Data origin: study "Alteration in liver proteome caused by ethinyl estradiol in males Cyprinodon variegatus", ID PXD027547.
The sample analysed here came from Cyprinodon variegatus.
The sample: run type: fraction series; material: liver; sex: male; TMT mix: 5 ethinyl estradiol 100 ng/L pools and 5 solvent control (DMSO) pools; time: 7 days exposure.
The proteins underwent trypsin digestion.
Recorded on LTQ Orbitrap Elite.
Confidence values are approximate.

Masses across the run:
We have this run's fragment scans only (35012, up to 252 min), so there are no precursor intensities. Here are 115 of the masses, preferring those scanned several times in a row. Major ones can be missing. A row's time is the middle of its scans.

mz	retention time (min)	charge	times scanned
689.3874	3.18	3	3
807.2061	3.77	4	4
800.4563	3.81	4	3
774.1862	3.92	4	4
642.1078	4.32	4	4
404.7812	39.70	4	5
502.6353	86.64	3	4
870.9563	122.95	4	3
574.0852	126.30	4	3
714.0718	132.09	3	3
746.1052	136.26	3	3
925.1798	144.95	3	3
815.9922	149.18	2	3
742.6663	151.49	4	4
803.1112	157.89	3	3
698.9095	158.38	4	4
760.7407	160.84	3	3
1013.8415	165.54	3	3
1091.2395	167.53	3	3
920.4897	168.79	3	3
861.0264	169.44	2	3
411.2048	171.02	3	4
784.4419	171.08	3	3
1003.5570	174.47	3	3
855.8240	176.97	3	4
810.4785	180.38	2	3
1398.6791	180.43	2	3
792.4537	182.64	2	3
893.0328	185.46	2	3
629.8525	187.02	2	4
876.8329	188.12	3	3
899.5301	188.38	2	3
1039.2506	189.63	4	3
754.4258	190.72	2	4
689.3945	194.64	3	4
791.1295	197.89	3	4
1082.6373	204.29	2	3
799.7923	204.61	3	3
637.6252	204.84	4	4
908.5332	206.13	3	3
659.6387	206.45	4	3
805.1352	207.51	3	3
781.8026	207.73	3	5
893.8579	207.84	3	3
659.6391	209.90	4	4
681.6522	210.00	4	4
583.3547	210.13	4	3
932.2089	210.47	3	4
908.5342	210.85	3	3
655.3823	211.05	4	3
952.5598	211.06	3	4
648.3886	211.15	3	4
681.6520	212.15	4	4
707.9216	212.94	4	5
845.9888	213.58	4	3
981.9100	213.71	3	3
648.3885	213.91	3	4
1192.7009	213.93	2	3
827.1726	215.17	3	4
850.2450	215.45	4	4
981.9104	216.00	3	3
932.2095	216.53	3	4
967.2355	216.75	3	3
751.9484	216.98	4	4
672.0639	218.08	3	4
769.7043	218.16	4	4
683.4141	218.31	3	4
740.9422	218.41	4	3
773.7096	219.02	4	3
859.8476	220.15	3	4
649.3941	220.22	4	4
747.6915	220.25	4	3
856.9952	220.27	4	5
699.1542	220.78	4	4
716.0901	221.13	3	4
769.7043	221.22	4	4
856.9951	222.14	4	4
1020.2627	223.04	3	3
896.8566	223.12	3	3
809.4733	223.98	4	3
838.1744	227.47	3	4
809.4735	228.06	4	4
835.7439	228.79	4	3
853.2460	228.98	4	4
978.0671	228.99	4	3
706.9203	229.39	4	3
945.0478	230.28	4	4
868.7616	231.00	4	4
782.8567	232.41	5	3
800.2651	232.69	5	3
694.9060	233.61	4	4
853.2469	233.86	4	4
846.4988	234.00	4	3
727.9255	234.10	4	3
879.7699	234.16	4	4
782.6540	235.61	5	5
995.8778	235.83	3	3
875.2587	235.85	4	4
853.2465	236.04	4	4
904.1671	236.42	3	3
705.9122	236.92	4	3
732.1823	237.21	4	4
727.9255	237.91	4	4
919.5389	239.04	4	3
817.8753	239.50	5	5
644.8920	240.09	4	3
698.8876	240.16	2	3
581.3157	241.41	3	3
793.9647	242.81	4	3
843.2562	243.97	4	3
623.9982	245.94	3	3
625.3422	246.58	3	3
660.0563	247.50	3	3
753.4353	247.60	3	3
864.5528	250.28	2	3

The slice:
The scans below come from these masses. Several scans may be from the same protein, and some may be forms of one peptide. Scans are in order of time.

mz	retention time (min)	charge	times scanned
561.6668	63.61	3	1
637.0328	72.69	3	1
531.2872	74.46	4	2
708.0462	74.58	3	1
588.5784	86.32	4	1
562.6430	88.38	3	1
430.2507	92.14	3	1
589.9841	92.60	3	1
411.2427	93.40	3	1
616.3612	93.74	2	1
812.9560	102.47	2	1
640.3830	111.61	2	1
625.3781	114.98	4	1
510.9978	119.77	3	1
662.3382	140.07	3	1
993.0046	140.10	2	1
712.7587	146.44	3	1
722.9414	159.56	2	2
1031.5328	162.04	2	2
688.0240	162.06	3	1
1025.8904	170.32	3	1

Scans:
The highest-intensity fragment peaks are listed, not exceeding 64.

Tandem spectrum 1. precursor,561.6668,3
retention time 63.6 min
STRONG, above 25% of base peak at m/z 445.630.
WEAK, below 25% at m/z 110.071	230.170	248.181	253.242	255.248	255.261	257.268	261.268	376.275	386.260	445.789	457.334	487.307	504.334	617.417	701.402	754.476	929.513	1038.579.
Putative peptide: VK(+229.16)EDLDHLQK(+229.16)
ID confidence: 99%
Fragment annotation:
ion	m/z
immonium H	110.071
intact tag	230.170
y(1)	376.275
b(2)	457.334
y(2)-NH3	487.307
y(2)	504.334
y(3)	617.417
b(4)	701.402
y(4)	754.476
b(6)	929.513

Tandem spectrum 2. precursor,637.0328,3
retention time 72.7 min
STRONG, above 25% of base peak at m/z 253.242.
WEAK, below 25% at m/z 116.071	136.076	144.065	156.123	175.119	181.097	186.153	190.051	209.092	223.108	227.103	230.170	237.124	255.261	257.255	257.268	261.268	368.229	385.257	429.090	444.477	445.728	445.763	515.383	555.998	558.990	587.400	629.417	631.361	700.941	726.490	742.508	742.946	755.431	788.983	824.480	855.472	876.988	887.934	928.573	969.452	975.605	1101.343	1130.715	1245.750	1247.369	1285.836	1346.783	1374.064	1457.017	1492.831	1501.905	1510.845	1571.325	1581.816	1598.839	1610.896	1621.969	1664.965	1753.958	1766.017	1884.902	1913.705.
Putative peptide: (+42.01)-TTYTDK(+229.16)GEK(+229.16)PLR
ID confidence: 99%
Fragment annotation:
ion	m/z
a(1)	116.071
immonium Y	136.076
b(1)	144.065
y(1)	175.119
b(2)-H2O	227.103
intact tag	230.170
y(3)-NH3	368.229
y(3)	385.257
precursor-NH3(3+)	631.361
y(8)(2+)	700.941
y(4)	742.508
y(9)-NH3(2+)	742.946
y(10)-NH3(2+)	824.480
y(6)	928.573
y(7)	1285.836
y(9)	1501.905
y(10)	1664.965
y(11)	1766.017

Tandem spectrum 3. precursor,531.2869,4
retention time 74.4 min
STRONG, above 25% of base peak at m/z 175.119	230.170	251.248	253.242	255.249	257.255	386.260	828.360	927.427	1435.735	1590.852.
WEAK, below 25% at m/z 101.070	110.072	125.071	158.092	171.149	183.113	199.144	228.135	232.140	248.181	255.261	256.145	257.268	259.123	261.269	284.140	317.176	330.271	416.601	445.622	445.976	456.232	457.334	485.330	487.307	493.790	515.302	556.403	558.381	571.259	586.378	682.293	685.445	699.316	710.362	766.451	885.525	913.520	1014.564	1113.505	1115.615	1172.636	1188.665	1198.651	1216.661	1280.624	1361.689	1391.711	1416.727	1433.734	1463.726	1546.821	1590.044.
Putative peptide: GAVVVK(+229.16)EPWVEQDSHGR
ID confidence: 99%
Fragment annotation:
ion	m/z
a(2)	101.070
immonium H	110.072
y(1)-NH3	158.092
y(1)	175.119
b(3)	228.135
intact tag	230.170
y(2)	232.140
y(4)	456.232
y(5)	571.259
y(6)-NH3	682.293
y(6)	699.316
y(7)	828.360
y(8)	927.427
y(9)	1113.505

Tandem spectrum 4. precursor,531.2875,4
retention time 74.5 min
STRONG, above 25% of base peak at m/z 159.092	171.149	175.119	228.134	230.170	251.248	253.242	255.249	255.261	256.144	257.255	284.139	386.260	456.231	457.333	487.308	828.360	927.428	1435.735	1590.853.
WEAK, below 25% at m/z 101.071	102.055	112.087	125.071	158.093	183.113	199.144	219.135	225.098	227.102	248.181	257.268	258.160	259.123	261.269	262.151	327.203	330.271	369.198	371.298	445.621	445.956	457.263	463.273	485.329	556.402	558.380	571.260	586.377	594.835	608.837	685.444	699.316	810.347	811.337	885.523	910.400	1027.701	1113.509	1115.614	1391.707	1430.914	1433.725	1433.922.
Same precursor as scan 3 and at about the same time. Shared peaks include that scan's b(3), y(1), y(4), y(5), y(6), y(7), y(8) and y(9).
Putative peptide: GAVVVK(+229.16)EPWVEQDSHGR
ID confidence: 99%
Fragment annotation:
ion	m/z
a(2)	101.071
immonium E	102.055
immonium R-NH3	112.087
y(1)-NH3	158.093
immonium W	159.092
y(1)	175.119
b(3)	228.134
intact tag	230.170
b(4)	327.203
y(3)	369.198
y(4)	456.231
VVK(+229.16) internal	556.402
y(5)	571.260
VK(+229.16)E internal	586.377
VVK(+229.16)E internal	685.444
y(6)	699.316
y(7)-H2O	810.347
y(7)-NH3	811.337
y(7)	828.360
y(8)-NH3	910.400
y(8)	927.428
y(9)	1113.509

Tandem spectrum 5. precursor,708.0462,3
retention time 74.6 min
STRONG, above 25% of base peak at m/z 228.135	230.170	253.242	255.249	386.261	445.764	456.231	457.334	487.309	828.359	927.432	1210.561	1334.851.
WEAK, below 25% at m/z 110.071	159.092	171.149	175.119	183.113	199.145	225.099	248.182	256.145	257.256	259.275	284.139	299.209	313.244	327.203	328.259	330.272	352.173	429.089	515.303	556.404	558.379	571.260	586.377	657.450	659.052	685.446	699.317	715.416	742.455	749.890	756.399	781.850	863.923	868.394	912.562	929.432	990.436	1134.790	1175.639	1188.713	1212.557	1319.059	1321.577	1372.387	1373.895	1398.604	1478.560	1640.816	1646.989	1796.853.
Same neutral mass as scan 3, at another charge and at about the same time. Recurring here: that scan's b(3), y(1), y(4), y(5), y(6), y(7) and y(8).
Putative peptide: GAVVVK(+229.16)EPWVEQDSHGR
ID confidence: 99%
Fragment annotation:
ion	m/z
immonium H	110.071
immonium W	159.092
y(1)	175.119
b(3)	228.135
intact tag	230.170
a(4)	299.209
b(4)	327.203
y(3)-NH3	352.173
y(4)	456.231
VVK(+229.16) internal	556.404
y(5)	571.260
VK(+229.16)E internal	586.377
VVK(+229.16)E internal	685.446
y(6)	699.317
y(7)	828.359
y(8)	927.432
y(10)	1210.561

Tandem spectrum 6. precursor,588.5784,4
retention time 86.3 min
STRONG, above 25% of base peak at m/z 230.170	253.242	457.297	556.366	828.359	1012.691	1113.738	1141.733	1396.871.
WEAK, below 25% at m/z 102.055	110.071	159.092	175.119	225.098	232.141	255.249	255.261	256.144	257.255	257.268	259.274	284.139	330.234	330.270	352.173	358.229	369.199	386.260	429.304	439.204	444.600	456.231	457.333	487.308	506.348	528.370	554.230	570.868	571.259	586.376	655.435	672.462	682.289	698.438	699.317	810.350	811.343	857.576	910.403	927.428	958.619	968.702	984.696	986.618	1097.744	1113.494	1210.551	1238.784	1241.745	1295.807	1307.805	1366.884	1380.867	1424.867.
Relative to scan 4, this peptide measures about 229.16 Da heavier. Recurring here: that scan's y(1), y(3), y(4), y(5), y(6), y(7) and y(8). Shifted by that mass: scan 4's b(3) to 457.297, b(4) to 556.366.
Putative peptide: (+229.16)-GAVVVK(+229.16)EPWVEQDSHGR
ID confidence: 99%
Fragment annotation:
ion	m/z
immonium E	102.055
immonium H	110.071
immonium W	159.092
y(1)	175.119
SH internal	225.098
intact tag	230.170
y(2)	232.141
PW-CO internal	256.144
PW internal	284.139
a(2)	330.234
y(3)-NH3	352.173
b(2)	358.229
y(3)	369.199
a(3)	429.304
y(4)-NH3	439.204
y(4)	456.231
b(3)	457.297
VK(+229.16) internal	457.333
K(+229.16)E internal	487.308
a(4)	528.370
y(5)-NH3	554.230
b(4)	556.366
y(5)	571.259
VK(+229.16)E internal	586.376
b(5)	655.435
y(6)-NH3	682.289
y(6)	699.317
y(7)-H2O	810.350
y(7)	828.359
y(8)-NH3	910.403
y(8)	927.428
a(6)	984.696
b(6)	1012.691
a(7)	1113.738
b(7)	1141.733
y(10)	1210.551
b(8)	1238.784
a(9)	1396.871
b(9)	1424.867

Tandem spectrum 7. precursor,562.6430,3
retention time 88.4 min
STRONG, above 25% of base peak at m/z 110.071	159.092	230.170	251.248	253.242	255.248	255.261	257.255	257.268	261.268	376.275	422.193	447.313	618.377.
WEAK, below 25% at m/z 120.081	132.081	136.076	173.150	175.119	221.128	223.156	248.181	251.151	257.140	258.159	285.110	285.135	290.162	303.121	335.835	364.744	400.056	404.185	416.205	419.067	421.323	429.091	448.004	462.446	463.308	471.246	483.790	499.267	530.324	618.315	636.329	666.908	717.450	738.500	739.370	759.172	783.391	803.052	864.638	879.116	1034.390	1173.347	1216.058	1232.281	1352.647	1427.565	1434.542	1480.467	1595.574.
Putative peptide: FHHITFWVGNAK(+229.16)
ID confidence: 99%
Fragment annotation:
ion	m/z
immonium H	110.071
immonium F	120.081
immonium W	159.092
intact tag	230.170
a(2)	257.140
b(2)	285.135
y(1)	376.275
b(3)-H2O	404.185
b(3)	422.193
y(2)	447.313
HITF internal	499.267
b(5)-H2O	618.315
y(4)	618.377
b(5)	636.329
y(5)	717.450
b(6)	783.391

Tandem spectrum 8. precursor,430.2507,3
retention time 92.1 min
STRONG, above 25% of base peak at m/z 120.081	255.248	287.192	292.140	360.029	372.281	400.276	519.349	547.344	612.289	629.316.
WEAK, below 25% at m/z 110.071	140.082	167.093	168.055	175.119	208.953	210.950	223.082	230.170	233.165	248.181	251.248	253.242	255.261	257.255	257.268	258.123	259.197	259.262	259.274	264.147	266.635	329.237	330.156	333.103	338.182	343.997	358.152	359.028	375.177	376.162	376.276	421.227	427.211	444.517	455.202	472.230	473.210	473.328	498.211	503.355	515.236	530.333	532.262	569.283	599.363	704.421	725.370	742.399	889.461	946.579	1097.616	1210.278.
Putative peptide: (+229.16)-GLFLPH(+57.02)YR
ID confidence: 90%
Fragment annotation:
ion	m/z
immonium H	110.071
immonium F	120.081
y(1)	175.119
intact tag	230.170
y(3)-NH3(2+)	258.123
a(1)	259.197
PH(+57.02)-CO internal	264.147
y(3)(2+)	266.635
b(1)	287.192
PH(+57.02) internal	292.140
H(+57.02)Y-CO internal	330.156
y(2)	338.182
H(+57.02)Y internal	358.152
a(2)	372.281
b(2)	400.276
PH(+57.02)Y internal	455.202
y(3)-NH3	515.236
a(3)	519.349
y(3)	532.262
b(3)	547.344
y(4)-NH3	612.289
y(4)	629.316
y(5)-NH3	725.370
y(5)	742.399
y(6)	889.461

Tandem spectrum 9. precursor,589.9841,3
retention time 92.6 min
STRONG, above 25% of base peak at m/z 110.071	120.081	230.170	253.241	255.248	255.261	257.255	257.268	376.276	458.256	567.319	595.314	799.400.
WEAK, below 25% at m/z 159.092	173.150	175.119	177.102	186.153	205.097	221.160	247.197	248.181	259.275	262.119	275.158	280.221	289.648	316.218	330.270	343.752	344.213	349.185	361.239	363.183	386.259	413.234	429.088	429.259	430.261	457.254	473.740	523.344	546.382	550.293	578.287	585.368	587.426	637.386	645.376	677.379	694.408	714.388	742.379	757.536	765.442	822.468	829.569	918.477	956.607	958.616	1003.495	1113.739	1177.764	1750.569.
Putative peptide: (+229.16)-NNHFGFGAGNFK(+229.16)
ID confidence: 99%
Fragment annotation:
ion	m/z
immonium H	110.071
immonium F	120.081
FG-CO internal	177.102
FG internal	205.097
intact tag	230.170
NF internal	262.119
b(3)-NH3(2+)	289.648
a(1)	316.218
b(1)	344.213
b(4)-NH3(2+)	363.183
y(1)	376.276
a(2)	430.261
b(2)	458.256
b(6)(2+)	473.740
y(2)	523.344
a(3)	567.319
b(3)-NH3	578.287
b(3)	595.314
y(3)	637.386
y(4)-NH3	677.379
y(4)	694.408
a(4)	714.388
b(4)	742.379
y(5)	765.442
b(5)	799.400
y(6)	822.468
b(7)	1003.495

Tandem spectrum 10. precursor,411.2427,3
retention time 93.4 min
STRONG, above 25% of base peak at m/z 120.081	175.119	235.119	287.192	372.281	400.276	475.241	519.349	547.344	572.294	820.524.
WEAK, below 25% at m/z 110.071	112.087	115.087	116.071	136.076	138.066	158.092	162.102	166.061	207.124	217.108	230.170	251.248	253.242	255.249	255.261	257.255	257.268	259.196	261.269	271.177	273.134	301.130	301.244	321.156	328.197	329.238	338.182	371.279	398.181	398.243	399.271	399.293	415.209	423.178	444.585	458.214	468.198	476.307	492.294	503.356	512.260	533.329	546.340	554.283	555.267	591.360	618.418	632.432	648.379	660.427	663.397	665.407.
Against scan 8, this peptide measures about 57.02 Da lighter. Recurring here: scan 8's b(1), b(2), b(3), y(1) and y(2). Shifted by that mass: that scan's y(3) to 475.241, y(4) to 572.294.
Putative peptide: (+229.16)-GLFLPHYR
ID confidence: 99%
Fragment annotation:
ion	m/z
immonium H	110.071
immonium R-NH3	112.087
immonium F	120.081
immonium Y	136.076
y(1)-NH3	158.092
y(1)	175.119
PH-CO internal	207.124
intact tag	230.170
PH internal	235.119
a(1)	259.196
HY-CO internal	273.134
b(1)	287.192
HY internal	301.130
y(2)-NH3	321.156
y(2)	338.182
a(2)	372.281
PHY internal	398.181
b(2)	400.276
y(3)-NH3	458.214
y(3)	475.241
a(3)	519.349
b(3)	547.344
y(4)-H2O	554.283
y(4)-NH3	555.267
y(4)	572.294
a(4)	632.432
b(4)	660.427

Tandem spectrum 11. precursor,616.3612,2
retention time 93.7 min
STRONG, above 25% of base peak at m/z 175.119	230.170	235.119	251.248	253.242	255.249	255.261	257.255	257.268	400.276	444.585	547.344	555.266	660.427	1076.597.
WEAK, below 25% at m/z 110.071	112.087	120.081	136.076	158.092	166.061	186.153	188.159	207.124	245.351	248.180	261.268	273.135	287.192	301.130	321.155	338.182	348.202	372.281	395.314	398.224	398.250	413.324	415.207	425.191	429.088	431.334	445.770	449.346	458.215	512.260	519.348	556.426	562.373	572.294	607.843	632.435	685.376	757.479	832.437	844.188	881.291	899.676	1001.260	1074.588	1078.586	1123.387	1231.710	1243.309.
Same neutral mass as scan 10, at another charge and at about the same time. The peaks in common include that scan's b(1), b(2), b(3), b(4), y(1), y(2) and y(4).
Putative peptide: (+229.16)-GLFLPHYR
ID confidence: 99%
Fragment annotation:
ion	m/z
immonium H	110.071
immonium R-NH3	112.087
immonium F	120.081
immonium Y	136.076
y(1)-NH3	158.092
y(1)	175.119
intact tag	230.170
b(1)	287.192
y(2)-NH3	321.155
y(2)	338.182
LPH internal	348.202
a(2)	372.281
b(2)	400.276
y(3)-NH3	458.215
a(3)	519.348
b(3)	547.344
y(4)-NH3	555.266
y(4)	572.294
precursor-NH3(2+)	607.843
a(4)	632.435
b(4)	660.427
y(5)	685.376
b(5)	757.479
precursor	1231.710

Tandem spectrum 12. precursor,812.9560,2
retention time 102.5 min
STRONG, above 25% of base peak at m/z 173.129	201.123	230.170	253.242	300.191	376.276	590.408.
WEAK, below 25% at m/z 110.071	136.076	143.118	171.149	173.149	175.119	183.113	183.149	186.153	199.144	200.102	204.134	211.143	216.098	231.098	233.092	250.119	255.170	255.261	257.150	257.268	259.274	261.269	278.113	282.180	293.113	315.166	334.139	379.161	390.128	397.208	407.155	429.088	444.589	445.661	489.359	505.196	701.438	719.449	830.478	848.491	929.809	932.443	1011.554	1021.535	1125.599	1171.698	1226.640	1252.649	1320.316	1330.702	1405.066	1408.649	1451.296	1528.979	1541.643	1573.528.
Putative peptide: SIVVTNYEETIK(+229.16)
ID confidence: 99%
Fragment annotation:
ion	m/z
immonium Y	136.076
VV-CO internal	171.149
a(2)	173.129
b(2)-H2O	183.113
VV internal	199.144
b(2)	201.123
TN internal	216.098
intact tag	230.170
ET internal	231.098
NY-CO internal	250.119
NY internal	278.113
b(3)-H2O	282.180
YE internal	293.113
b(3)	300.191
VTN internal	315.166
y(1)	376.276
TNY internal	379.161
NYE internal	407.155
y(2)	489.359
y(3)	590.408
y(4)-H2O	701.438
y(4)	719.449
y(5)-H2O	830.478
y(5)	848.491
y(6)	1011.554
y(7)	1125.599
y(8)	1226.640

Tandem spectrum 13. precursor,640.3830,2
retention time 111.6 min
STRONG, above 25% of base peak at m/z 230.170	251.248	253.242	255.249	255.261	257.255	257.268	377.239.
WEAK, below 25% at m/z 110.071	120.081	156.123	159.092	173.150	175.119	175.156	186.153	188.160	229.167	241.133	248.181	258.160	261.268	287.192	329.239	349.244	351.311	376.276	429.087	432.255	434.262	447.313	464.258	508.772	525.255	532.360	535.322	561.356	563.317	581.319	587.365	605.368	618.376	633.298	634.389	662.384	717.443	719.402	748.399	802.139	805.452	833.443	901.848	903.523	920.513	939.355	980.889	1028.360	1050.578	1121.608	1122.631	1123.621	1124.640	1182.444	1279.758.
Relative to scan 7, the neutral mass is about 406.16 Da lighter. The peaks in common include scan 7's y(1), y(2), y(4) and y(5). Moved by the same mass: that scan's b(6) to 377.239 (b(1) here).
Putative peptide: (+229.16)-FWVGNAK(+229.16)
ID confidence: 99%
Fragment annotation:
ion	m/z
immonium F	120.081
immonium W	159.092
intact tag	230.170
a(1)	349.244
y(1)	376.276
b(1)	377.239
y(2)	447.313
a(2)	535.322
y(3)	561.356
b(2)	563.317
y(4)	618.376
a(3)	634.389
b(3)	662.384
y(5)	717.443
b(4)	719.402
a(5)	805.452
b(5)	833.443
y(6)	903.523
precursor	1279.758

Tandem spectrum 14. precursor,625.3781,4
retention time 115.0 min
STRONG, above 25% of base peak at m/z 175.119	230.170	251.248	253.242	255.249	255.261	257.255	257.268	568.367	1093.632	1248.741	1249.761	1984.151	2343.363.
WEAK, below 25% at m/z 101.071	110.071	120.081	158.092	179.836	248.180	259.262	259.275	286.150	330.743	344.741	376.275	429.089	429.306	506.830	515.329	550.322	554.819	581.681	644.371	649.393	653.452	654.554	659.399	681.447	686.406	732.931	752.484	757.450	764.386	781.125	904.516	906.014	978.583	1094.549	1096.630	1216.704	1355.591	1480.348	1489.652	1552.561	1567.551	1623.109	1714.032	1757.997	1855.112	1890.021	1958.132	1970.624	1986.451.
Putative peptide: (+229.16)-TK(+229.16)PVQDRPTLFLEVIQR
ID confidence: 99%
Fragment annotation:
ion	m/z
immonium Q	101.071
immonium F	120.081
y(1)-NH3	158.092
y(1)	175.119
intact tag	230.170
y(2)-NH3	286.150
b(2)(2+)	344.741
b(5)(2+)	506.830
y(4)	515.329
y(5)	644.371
y(11)(2+)	686.406
b(9)-NH3(2+)	732.931
y(6)	757.450
y(7)	904.516
y(15)(2+)	906.014
b(12)	1855.112
b(13)	1984.151

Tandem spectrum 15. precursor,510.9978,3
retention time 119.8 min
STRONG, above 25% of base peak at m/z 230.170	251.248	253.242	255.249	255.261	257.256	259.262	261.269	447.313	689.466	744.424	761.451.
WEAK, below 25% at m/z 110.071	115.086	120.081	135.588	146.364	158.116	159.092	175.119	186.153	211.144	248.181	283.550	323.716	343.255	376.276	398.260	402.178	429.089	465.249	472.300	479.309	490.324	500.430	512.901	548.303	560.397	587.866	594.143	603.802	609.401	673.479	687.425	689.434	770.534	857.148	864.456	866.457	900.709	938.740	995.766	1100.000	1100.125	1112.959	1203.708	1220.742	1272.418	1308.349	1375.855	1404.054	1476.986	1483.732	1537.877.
Putative peptide: (+229.16)-LFRDPLLAK(+229.16)
ID confidence: 99%
Fragment annotation:
ion	m/z
immonium F	120.081
intact tag	230.170
b(3)(2+)	323.716
b(1)	343.255
y(1)	376.276
y(2)	447.313
b(2)	490.324
y(3)	560.397
y(4)	673.479
b(4)-NH3	744.424
b(4)	761.451
y(5)	770.534

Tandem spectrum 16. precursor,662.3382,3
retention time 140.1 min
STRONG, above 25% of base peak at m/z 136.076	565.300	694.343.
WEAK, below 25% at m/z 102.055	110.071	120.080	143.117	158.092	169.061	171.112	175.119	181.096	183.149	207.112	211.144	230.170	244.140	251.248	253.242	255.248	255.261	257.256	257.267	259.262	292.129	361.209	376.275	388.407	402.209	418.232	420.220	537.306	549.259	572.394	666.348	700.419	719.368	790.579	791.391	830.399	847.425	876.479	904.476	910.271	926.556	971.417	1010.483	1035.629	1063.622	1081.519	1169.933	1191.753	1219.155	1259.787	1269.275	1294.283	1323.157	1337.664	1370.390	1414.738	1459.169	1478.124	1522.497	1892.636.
Putative peptide: (+229.16)-MGFEPLAYQGLETGSR
ID confidence: 99%
Fragment annotation:
ion	m/z
immonium E	102.055
immonium F	120.080
immonium Y	136.076
GL-CO internal	143.117
y(1)-NH3	158.092
GL internal	171.112
y(1)	175.119
PL-CO internal	183.149
PL internal	211.144
intact tag	230.170
y(2)-H2O	244.140
YQ internal	292.129
b(1)	361.209
y(4)-H2O	402.209
b(2)	418.232
y(4)	420.220
a(3)	537.306
y(5)	549.259
b(3)	565.300
a(4)	666.348
b(4)	694.343
y(7)	719.368
b(5)	791.391
y(8)-NH3	830.399
y(8)	847.425
a(6)	876.479
b(6)	904.476
y(9)	1010.483
y(10)	1081.519

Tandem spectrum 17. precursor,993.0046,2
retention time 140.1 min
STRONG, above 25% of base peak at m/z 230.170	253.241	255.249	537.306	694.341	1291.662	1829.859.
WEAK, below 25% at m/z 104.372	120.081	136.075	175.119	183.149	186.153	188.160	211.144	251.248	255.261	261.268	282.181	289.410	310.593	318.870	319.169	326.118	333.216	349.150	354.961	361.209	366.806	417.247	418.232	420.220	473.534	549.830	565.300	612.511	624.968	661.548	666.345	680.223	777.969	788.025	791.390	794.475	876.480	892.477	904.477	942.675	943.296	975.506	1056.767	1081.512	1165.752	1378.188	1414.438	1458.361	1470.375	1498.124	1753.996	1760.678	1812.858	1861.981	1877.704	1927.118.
The same neutral mass as scan 16, in a different charge state and at about the same time. Recurring here: scan 16's b(2), b(3), b(4), b(5), b(6), y(1), y(4) and y(10).
Putative peptide: (+229.16)-MGFEPLAYQGLETGSR
ID confidence: 99%
Fragment annotation:
ion	m/z
immonium F	120.081
immonium Y	136.075
y(1)	175.119
intact tag	230.170
PLA internal	282.181
y(3)	319.169
a(1)	333.216
YQG internal	349.150
b(1)	361.209
b(2)	418.232
y(4)	420.220
a(3)	537.306
b(3)	565.300
a(4)	666.345
b(4)	694.341
b(5)	791.390
a(6)	876.480
b(6)	904.477
b(7)	975.506
y(10)	1081.512
y(12)	1291.662

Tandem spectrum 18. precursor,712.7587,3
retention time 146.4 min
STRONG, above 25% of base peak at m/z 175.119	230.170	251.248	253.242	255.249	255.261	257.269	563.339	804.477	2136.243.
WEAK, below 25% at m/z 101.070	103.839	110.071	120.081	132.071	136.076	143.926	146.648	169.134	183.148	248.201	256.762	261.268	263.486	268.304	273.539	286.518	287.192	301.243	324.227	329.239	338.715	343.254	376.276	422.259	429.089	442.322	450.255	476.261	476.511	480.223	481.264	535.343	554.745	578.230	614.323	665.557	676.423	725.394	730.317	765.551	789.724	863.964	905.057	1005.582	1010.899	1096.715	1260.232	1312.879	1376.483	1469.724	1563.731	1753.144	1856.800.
Putative peptide: (+229.16)-GYLLQIFTK(+229.16)PVQDR
ID confidence: 99%
Fragment annotation:
ion	m/z
immonium Q	101.070
immonium F	120.081
immonium Y	136.076
y(1)	175.119
intact tag	230.170
b(1)	287.192
a(2)	422.259
b(2)	450.255
a(3)	535.343
b(3)	563.339
y(5)	614.323
b(4)	676.423
b(5)	804.477

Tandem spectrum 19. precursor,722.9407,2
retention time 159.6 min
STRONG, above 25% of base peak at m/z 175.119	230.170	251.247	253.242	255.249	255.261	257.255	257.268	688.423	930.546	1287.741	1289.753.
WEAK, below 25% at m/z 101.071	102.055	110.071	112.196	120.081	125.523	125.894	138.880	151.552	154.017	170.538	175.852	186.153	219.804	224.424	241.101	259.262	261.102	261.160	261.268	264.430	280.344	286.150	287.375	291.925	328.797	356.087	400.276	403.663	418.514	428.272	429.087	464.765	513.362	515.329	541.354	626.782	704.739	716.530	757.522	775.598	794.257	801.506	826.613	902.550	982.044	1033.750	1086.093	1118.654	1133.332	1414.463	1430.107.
Against scan 14, the neutral mass is about 1053.62 Da lighter. Shared peaks include that scan's y(1) and y(4). Moved by the same mass: scan 14's b(12) to 801.506 (b(5) here), b(13) to 930.546 (b(6) here).
Putative peptide: (+229.16)-PTLFLEVIQR
ID confidence: 99%
Fragment annotation:
ion	m/z
immonium Q	101.071
immonium E	102.055
immonium F	120.081
y(1)	175.119
intact tag	230.170
y(2)-NH3	286.150
a(2)	400.276
b(2)	428.272
a(3)	513.362
y(4)	515.329
b(3)	541.354
b(4)	688.423
b(5)	801.506
a(6)	902.550
b(6)	930.546
y(9)	1118.654

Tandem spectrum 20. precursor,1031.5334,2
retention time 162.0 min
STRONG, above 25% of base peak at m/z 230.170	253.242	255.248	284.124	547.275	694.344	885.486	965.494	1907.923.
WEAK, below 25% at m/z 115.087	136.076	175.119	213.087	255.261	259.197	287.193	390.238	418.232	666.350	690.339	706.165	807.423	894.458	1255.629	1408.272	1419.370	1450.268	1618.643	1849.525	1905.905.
Putative peptide: (+229.16)-GMEFLSAPDAYYVTLR
ID confidence: 99%
Fragment annotation:
ion	m/z
immonium Y	136.076
y(1)	175.119
PD internal	213.087
intact tag	230.170
a(1)	259.197
APD internal	284.124
b(1)	287.193
a(2)	390.238
b(2)	418.232
b(3)	547.275
a(4)	666.350
b(4)	694.344
b(5)	807.423
y(7)	885.486
b(6)	894.458
b(7)	965.494
y(11)	1255.629

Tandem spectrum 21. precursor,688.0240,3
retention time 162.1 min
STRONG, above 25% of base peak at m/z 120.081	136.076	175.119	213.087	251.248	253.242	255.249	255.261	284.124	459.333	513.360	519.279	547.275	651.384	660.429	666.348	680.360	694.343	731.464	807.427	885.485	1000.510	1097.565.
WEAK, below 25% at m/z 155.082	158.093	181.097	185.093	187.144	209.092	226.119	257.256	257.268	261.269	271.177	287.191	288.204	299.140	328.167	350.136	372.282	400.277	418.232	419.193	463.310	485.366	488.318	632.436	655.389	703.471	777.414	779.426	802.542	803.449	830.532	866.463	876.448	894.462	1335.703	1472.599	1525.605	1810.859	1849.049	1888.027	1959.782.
The same neutral mass as scan 20, at another charge and at about the same time. Recurring here: that scan's b(1), b(2), b(3), b(4), b(5), b(6), y(1) and y(7).
Putative peptide: (+229.16)-GMEFLSAPDAYYVTLR
ID confidence: 99%
Fragment annotation:
ion	m/z
immonium F	120.081
immonium Y	136.076
y(1)-NH3	158.093
y(1)	175.119
PD-CO internal	185.093
PD internal	213.087
y(2)-NH3	271.177
APD internal	284.124
b(1)	287.191
y(2)	288.204
DAY internal	350.136
b(2)	418.232
y(4)	488.318
a(3)	519.279
b(3)	547.275
y(5)	651.384
a(4)	666.348
b(4)	694.343
b(5)	807.427
a(6)	866.463
b(6)-H2O	876.448
y(7)	885.485
b(6)	894.462
y(8)	1000.510
y(9)	1097.565

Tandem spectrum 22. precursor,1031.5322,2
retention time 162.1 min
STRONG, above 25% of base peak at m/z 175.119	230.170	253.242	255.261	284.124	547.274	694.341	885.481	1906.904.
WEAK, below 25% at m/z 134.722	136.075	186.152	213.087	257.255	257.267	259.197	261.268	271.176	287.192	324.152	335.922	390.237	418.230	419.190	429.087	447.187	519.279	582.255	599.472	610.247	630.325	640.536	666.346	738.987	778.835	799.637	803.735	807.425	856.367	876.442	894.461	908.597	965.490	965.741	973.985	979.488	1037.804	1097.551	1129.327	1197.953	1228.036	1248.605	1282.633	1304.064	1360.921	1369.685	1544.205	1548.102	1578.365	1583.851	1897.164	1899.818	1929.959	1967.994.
Same neutral mass as scan 21, at another charge and at about the same time. The peaks in common include scan 21's b(2), b(3), b(4), b(5), b(6), y(1), y(7) and y(9).
Putative peptide: (+229.16)-GMEFLSAPDAYYVTLR
ID confidence: 99%
Fragment annotation:
ion	m/z
immonium Y	136.075
y(1)	175.119
intact tag	230.170
a(1)	259.197
y(2)-NH3	271.176
APD internal	284.124
b(1)	287.192
a(2)	390.237
b(2)	418.230
PDAY internal	447.187
a(3)	519.279
b(3)	547.274
PDAYY internal	610.247
a(4)	666.346
b(4)	694.341
b(5)	807.425
b(6)-H2O	876.442
y(7)	885.481
b(6)	894.461
b(7)	965.490
y(9)	1097.551
b(10)	1248.605

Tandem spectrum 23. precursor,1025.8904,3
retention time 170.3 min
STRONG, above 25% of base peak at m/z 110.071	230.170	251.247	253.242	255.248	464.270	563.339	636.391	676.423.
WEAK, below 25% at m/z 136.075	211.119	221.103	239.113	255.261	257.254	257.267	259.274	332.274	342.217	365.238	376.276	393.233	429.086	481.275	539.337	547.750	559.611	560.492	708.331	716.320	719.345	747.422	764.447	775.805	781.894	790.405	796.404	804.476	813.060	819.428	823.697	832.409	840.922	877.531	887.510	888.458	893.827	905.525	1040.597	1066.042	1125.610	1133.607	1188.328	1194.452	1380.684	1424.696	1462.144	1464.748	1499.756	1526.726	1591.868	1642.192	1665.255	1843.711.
Putative peptide: (+229.16)-YAVIQTYGDTTHTLIEYLQPYK(+229.16)
ID confidence: 99%
Fragment annotation:
ion	m/z
immonium H	110.071
immonium Y	136.075
TH-CO internal	211.119
TH-H2O internal	221.103
intact tag	230.170
TH internal	239.113
a(1)	365.238
y(1)	376.276
b(1)	393.233
b(2)	464.270
y(2)	539.337
b(3)	563.339
y(3)	636.391
b(4)	676.423
y(4)-NH3	747.422
y(4)	764.447
b(12)-NH3(2+)	781.894
b(12)(2+)	790.405
b(5)	804.476
b(13)-NH3(2+)	832.409
b(13)(2+)	840.922
y(5)	877.531
b(6)-H2O	887.510
b(14)-H2O(2+)	888.458
b(6)	905.525
y(6)	1040.597
b(8)	1125.610

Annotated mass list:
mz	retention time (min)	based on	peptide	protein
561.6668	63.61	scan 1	VK(+229.16)EDLDHLQK(+229.16)	4-hydroxyphenylpyruvate dioxygenase (A0A3Q2E635)
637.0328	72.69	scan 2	(+42.01)-TTYTDK(+229.16)GEK(+229.16)PLR	4-hydroxyphenylpyruvate dioxygenase (A0A3Q2E635)
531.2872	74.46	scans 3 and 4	GAVVVK(+229.16)EPWVEQDSHGR	4-hydroxyphenylpyruvate dioxygenase (A0A3Q2E635)
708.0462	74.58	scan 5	GAVVVK(+229.16)EPWVEQDSHGR	4-hydroxyphenylpyruvate dioxygenase (A0A3Q2E635)
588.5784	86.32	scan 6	(+229.16)-GAVVVK(+229.16)EPWVEQDSHGR	4-hydroxyphenylpyruvate dioxygenase (A0A3Q2E635)
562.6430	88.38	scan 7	FHHITFWVGNAK(+229.16)	4-hydroxyphenylpyruvate dioxygenase (A0A3Q2E635)
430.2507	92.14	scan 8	(+229.16)-GLFLPH(+57.02)YR	4-hydroxyphenylpyruvate dioxygenase (A0A3Q2E635)
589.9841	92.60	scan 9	(+229.16)-NNHFGFGAGNFK(+229.16)	4-hydroxyphenylpyruvate dioxygenase (A0A3Q2E635)
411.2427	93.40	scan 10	(+229.16)-GLFLPHYR	4-hydroxyphenylpyruvate dioxygenase (A0A3Q2E635)
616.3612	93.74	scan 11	(+229.16)-GLFLPHYR	4-hydroxyphenylpyruvate dioxygenase (A0A3Q2E635)
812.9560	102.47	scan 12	SIVVTNYEETIK(+229.16)	4-hydroxyphenylpyruvate dioxygenase (A0A3Q2E635)
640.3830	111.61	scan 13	(+229.16)-FWVGNAK(+229.16)	4-hydroxyphenylpyruvate dioxygenase (A0A3Q2E635)
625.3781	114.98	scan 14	(+229.16)-TK(+229.16)PVQDRPTLFLEVIQR	4-hydroxyphenylpyruvate dioxygenase (A0A3Q2E635)
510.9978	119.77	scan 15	(+229.16)-LFRDPLLAK(+229.16)	4-hydroxyphenylpyruvate dioxygenase (A0A3Q2E635)
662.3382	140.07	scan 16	(+229.16)-MGFEPLAYQGLETGSR	4-hydroxyphenylpyruvate dioxygenase (A0A3Q2E635)
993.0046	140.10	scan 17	(+229.16)-MGFEPLAYQGLETGSR	4-hydroxyphenylpyruvate dioxygenase (A0A3Q2E635)
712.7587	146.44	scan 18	(+229.16)-GYLLQIFTK(+229.16)PVQDR	4-hydroxyphenylpyruvate dioxygenase (A0A3Q2E635)
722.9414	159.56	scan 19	(+229.16)-PTLFLEVIQR	4-hydroxyphenylpyruvate dioxygenase (A0A3Q2E635)
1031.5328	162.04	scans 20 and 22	(+229.16)-GMEFLSAPDAYYVTLR	4-hydroxyphenylpyruvate dioxygenase (A0A3Q2E635)
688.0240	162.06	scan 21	(+229.16)-GMEFLSAPDAYYVTLR	4-hydroxyphenylpyruvate dioxygenase (A0A3Q2E635)
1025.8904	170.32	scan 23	(+229.16)-YAVIQTYGDTTHTLIEYLQPYK(+229.16)	4-hydroxyphenylpyruvate dioxygenase (A0A3Q2E635)

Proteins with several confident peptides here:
- Scans 1, 2, 3, 4, 5, 6, 7, 8, 9, 10, 11, 12, 13, 14, 15, 16, 17, 18, 19, 20, 21, 22 and 23: 15 peptides of 4-hydroxyphenylpyruvate dioxygenase (A0A3Q2E635). These scans cover residues 2-13, 19-30, 40-55, 114-130, 133-162, 165-173, 227-238, 286-301, 311-320 and 331-366 of its 395 residues.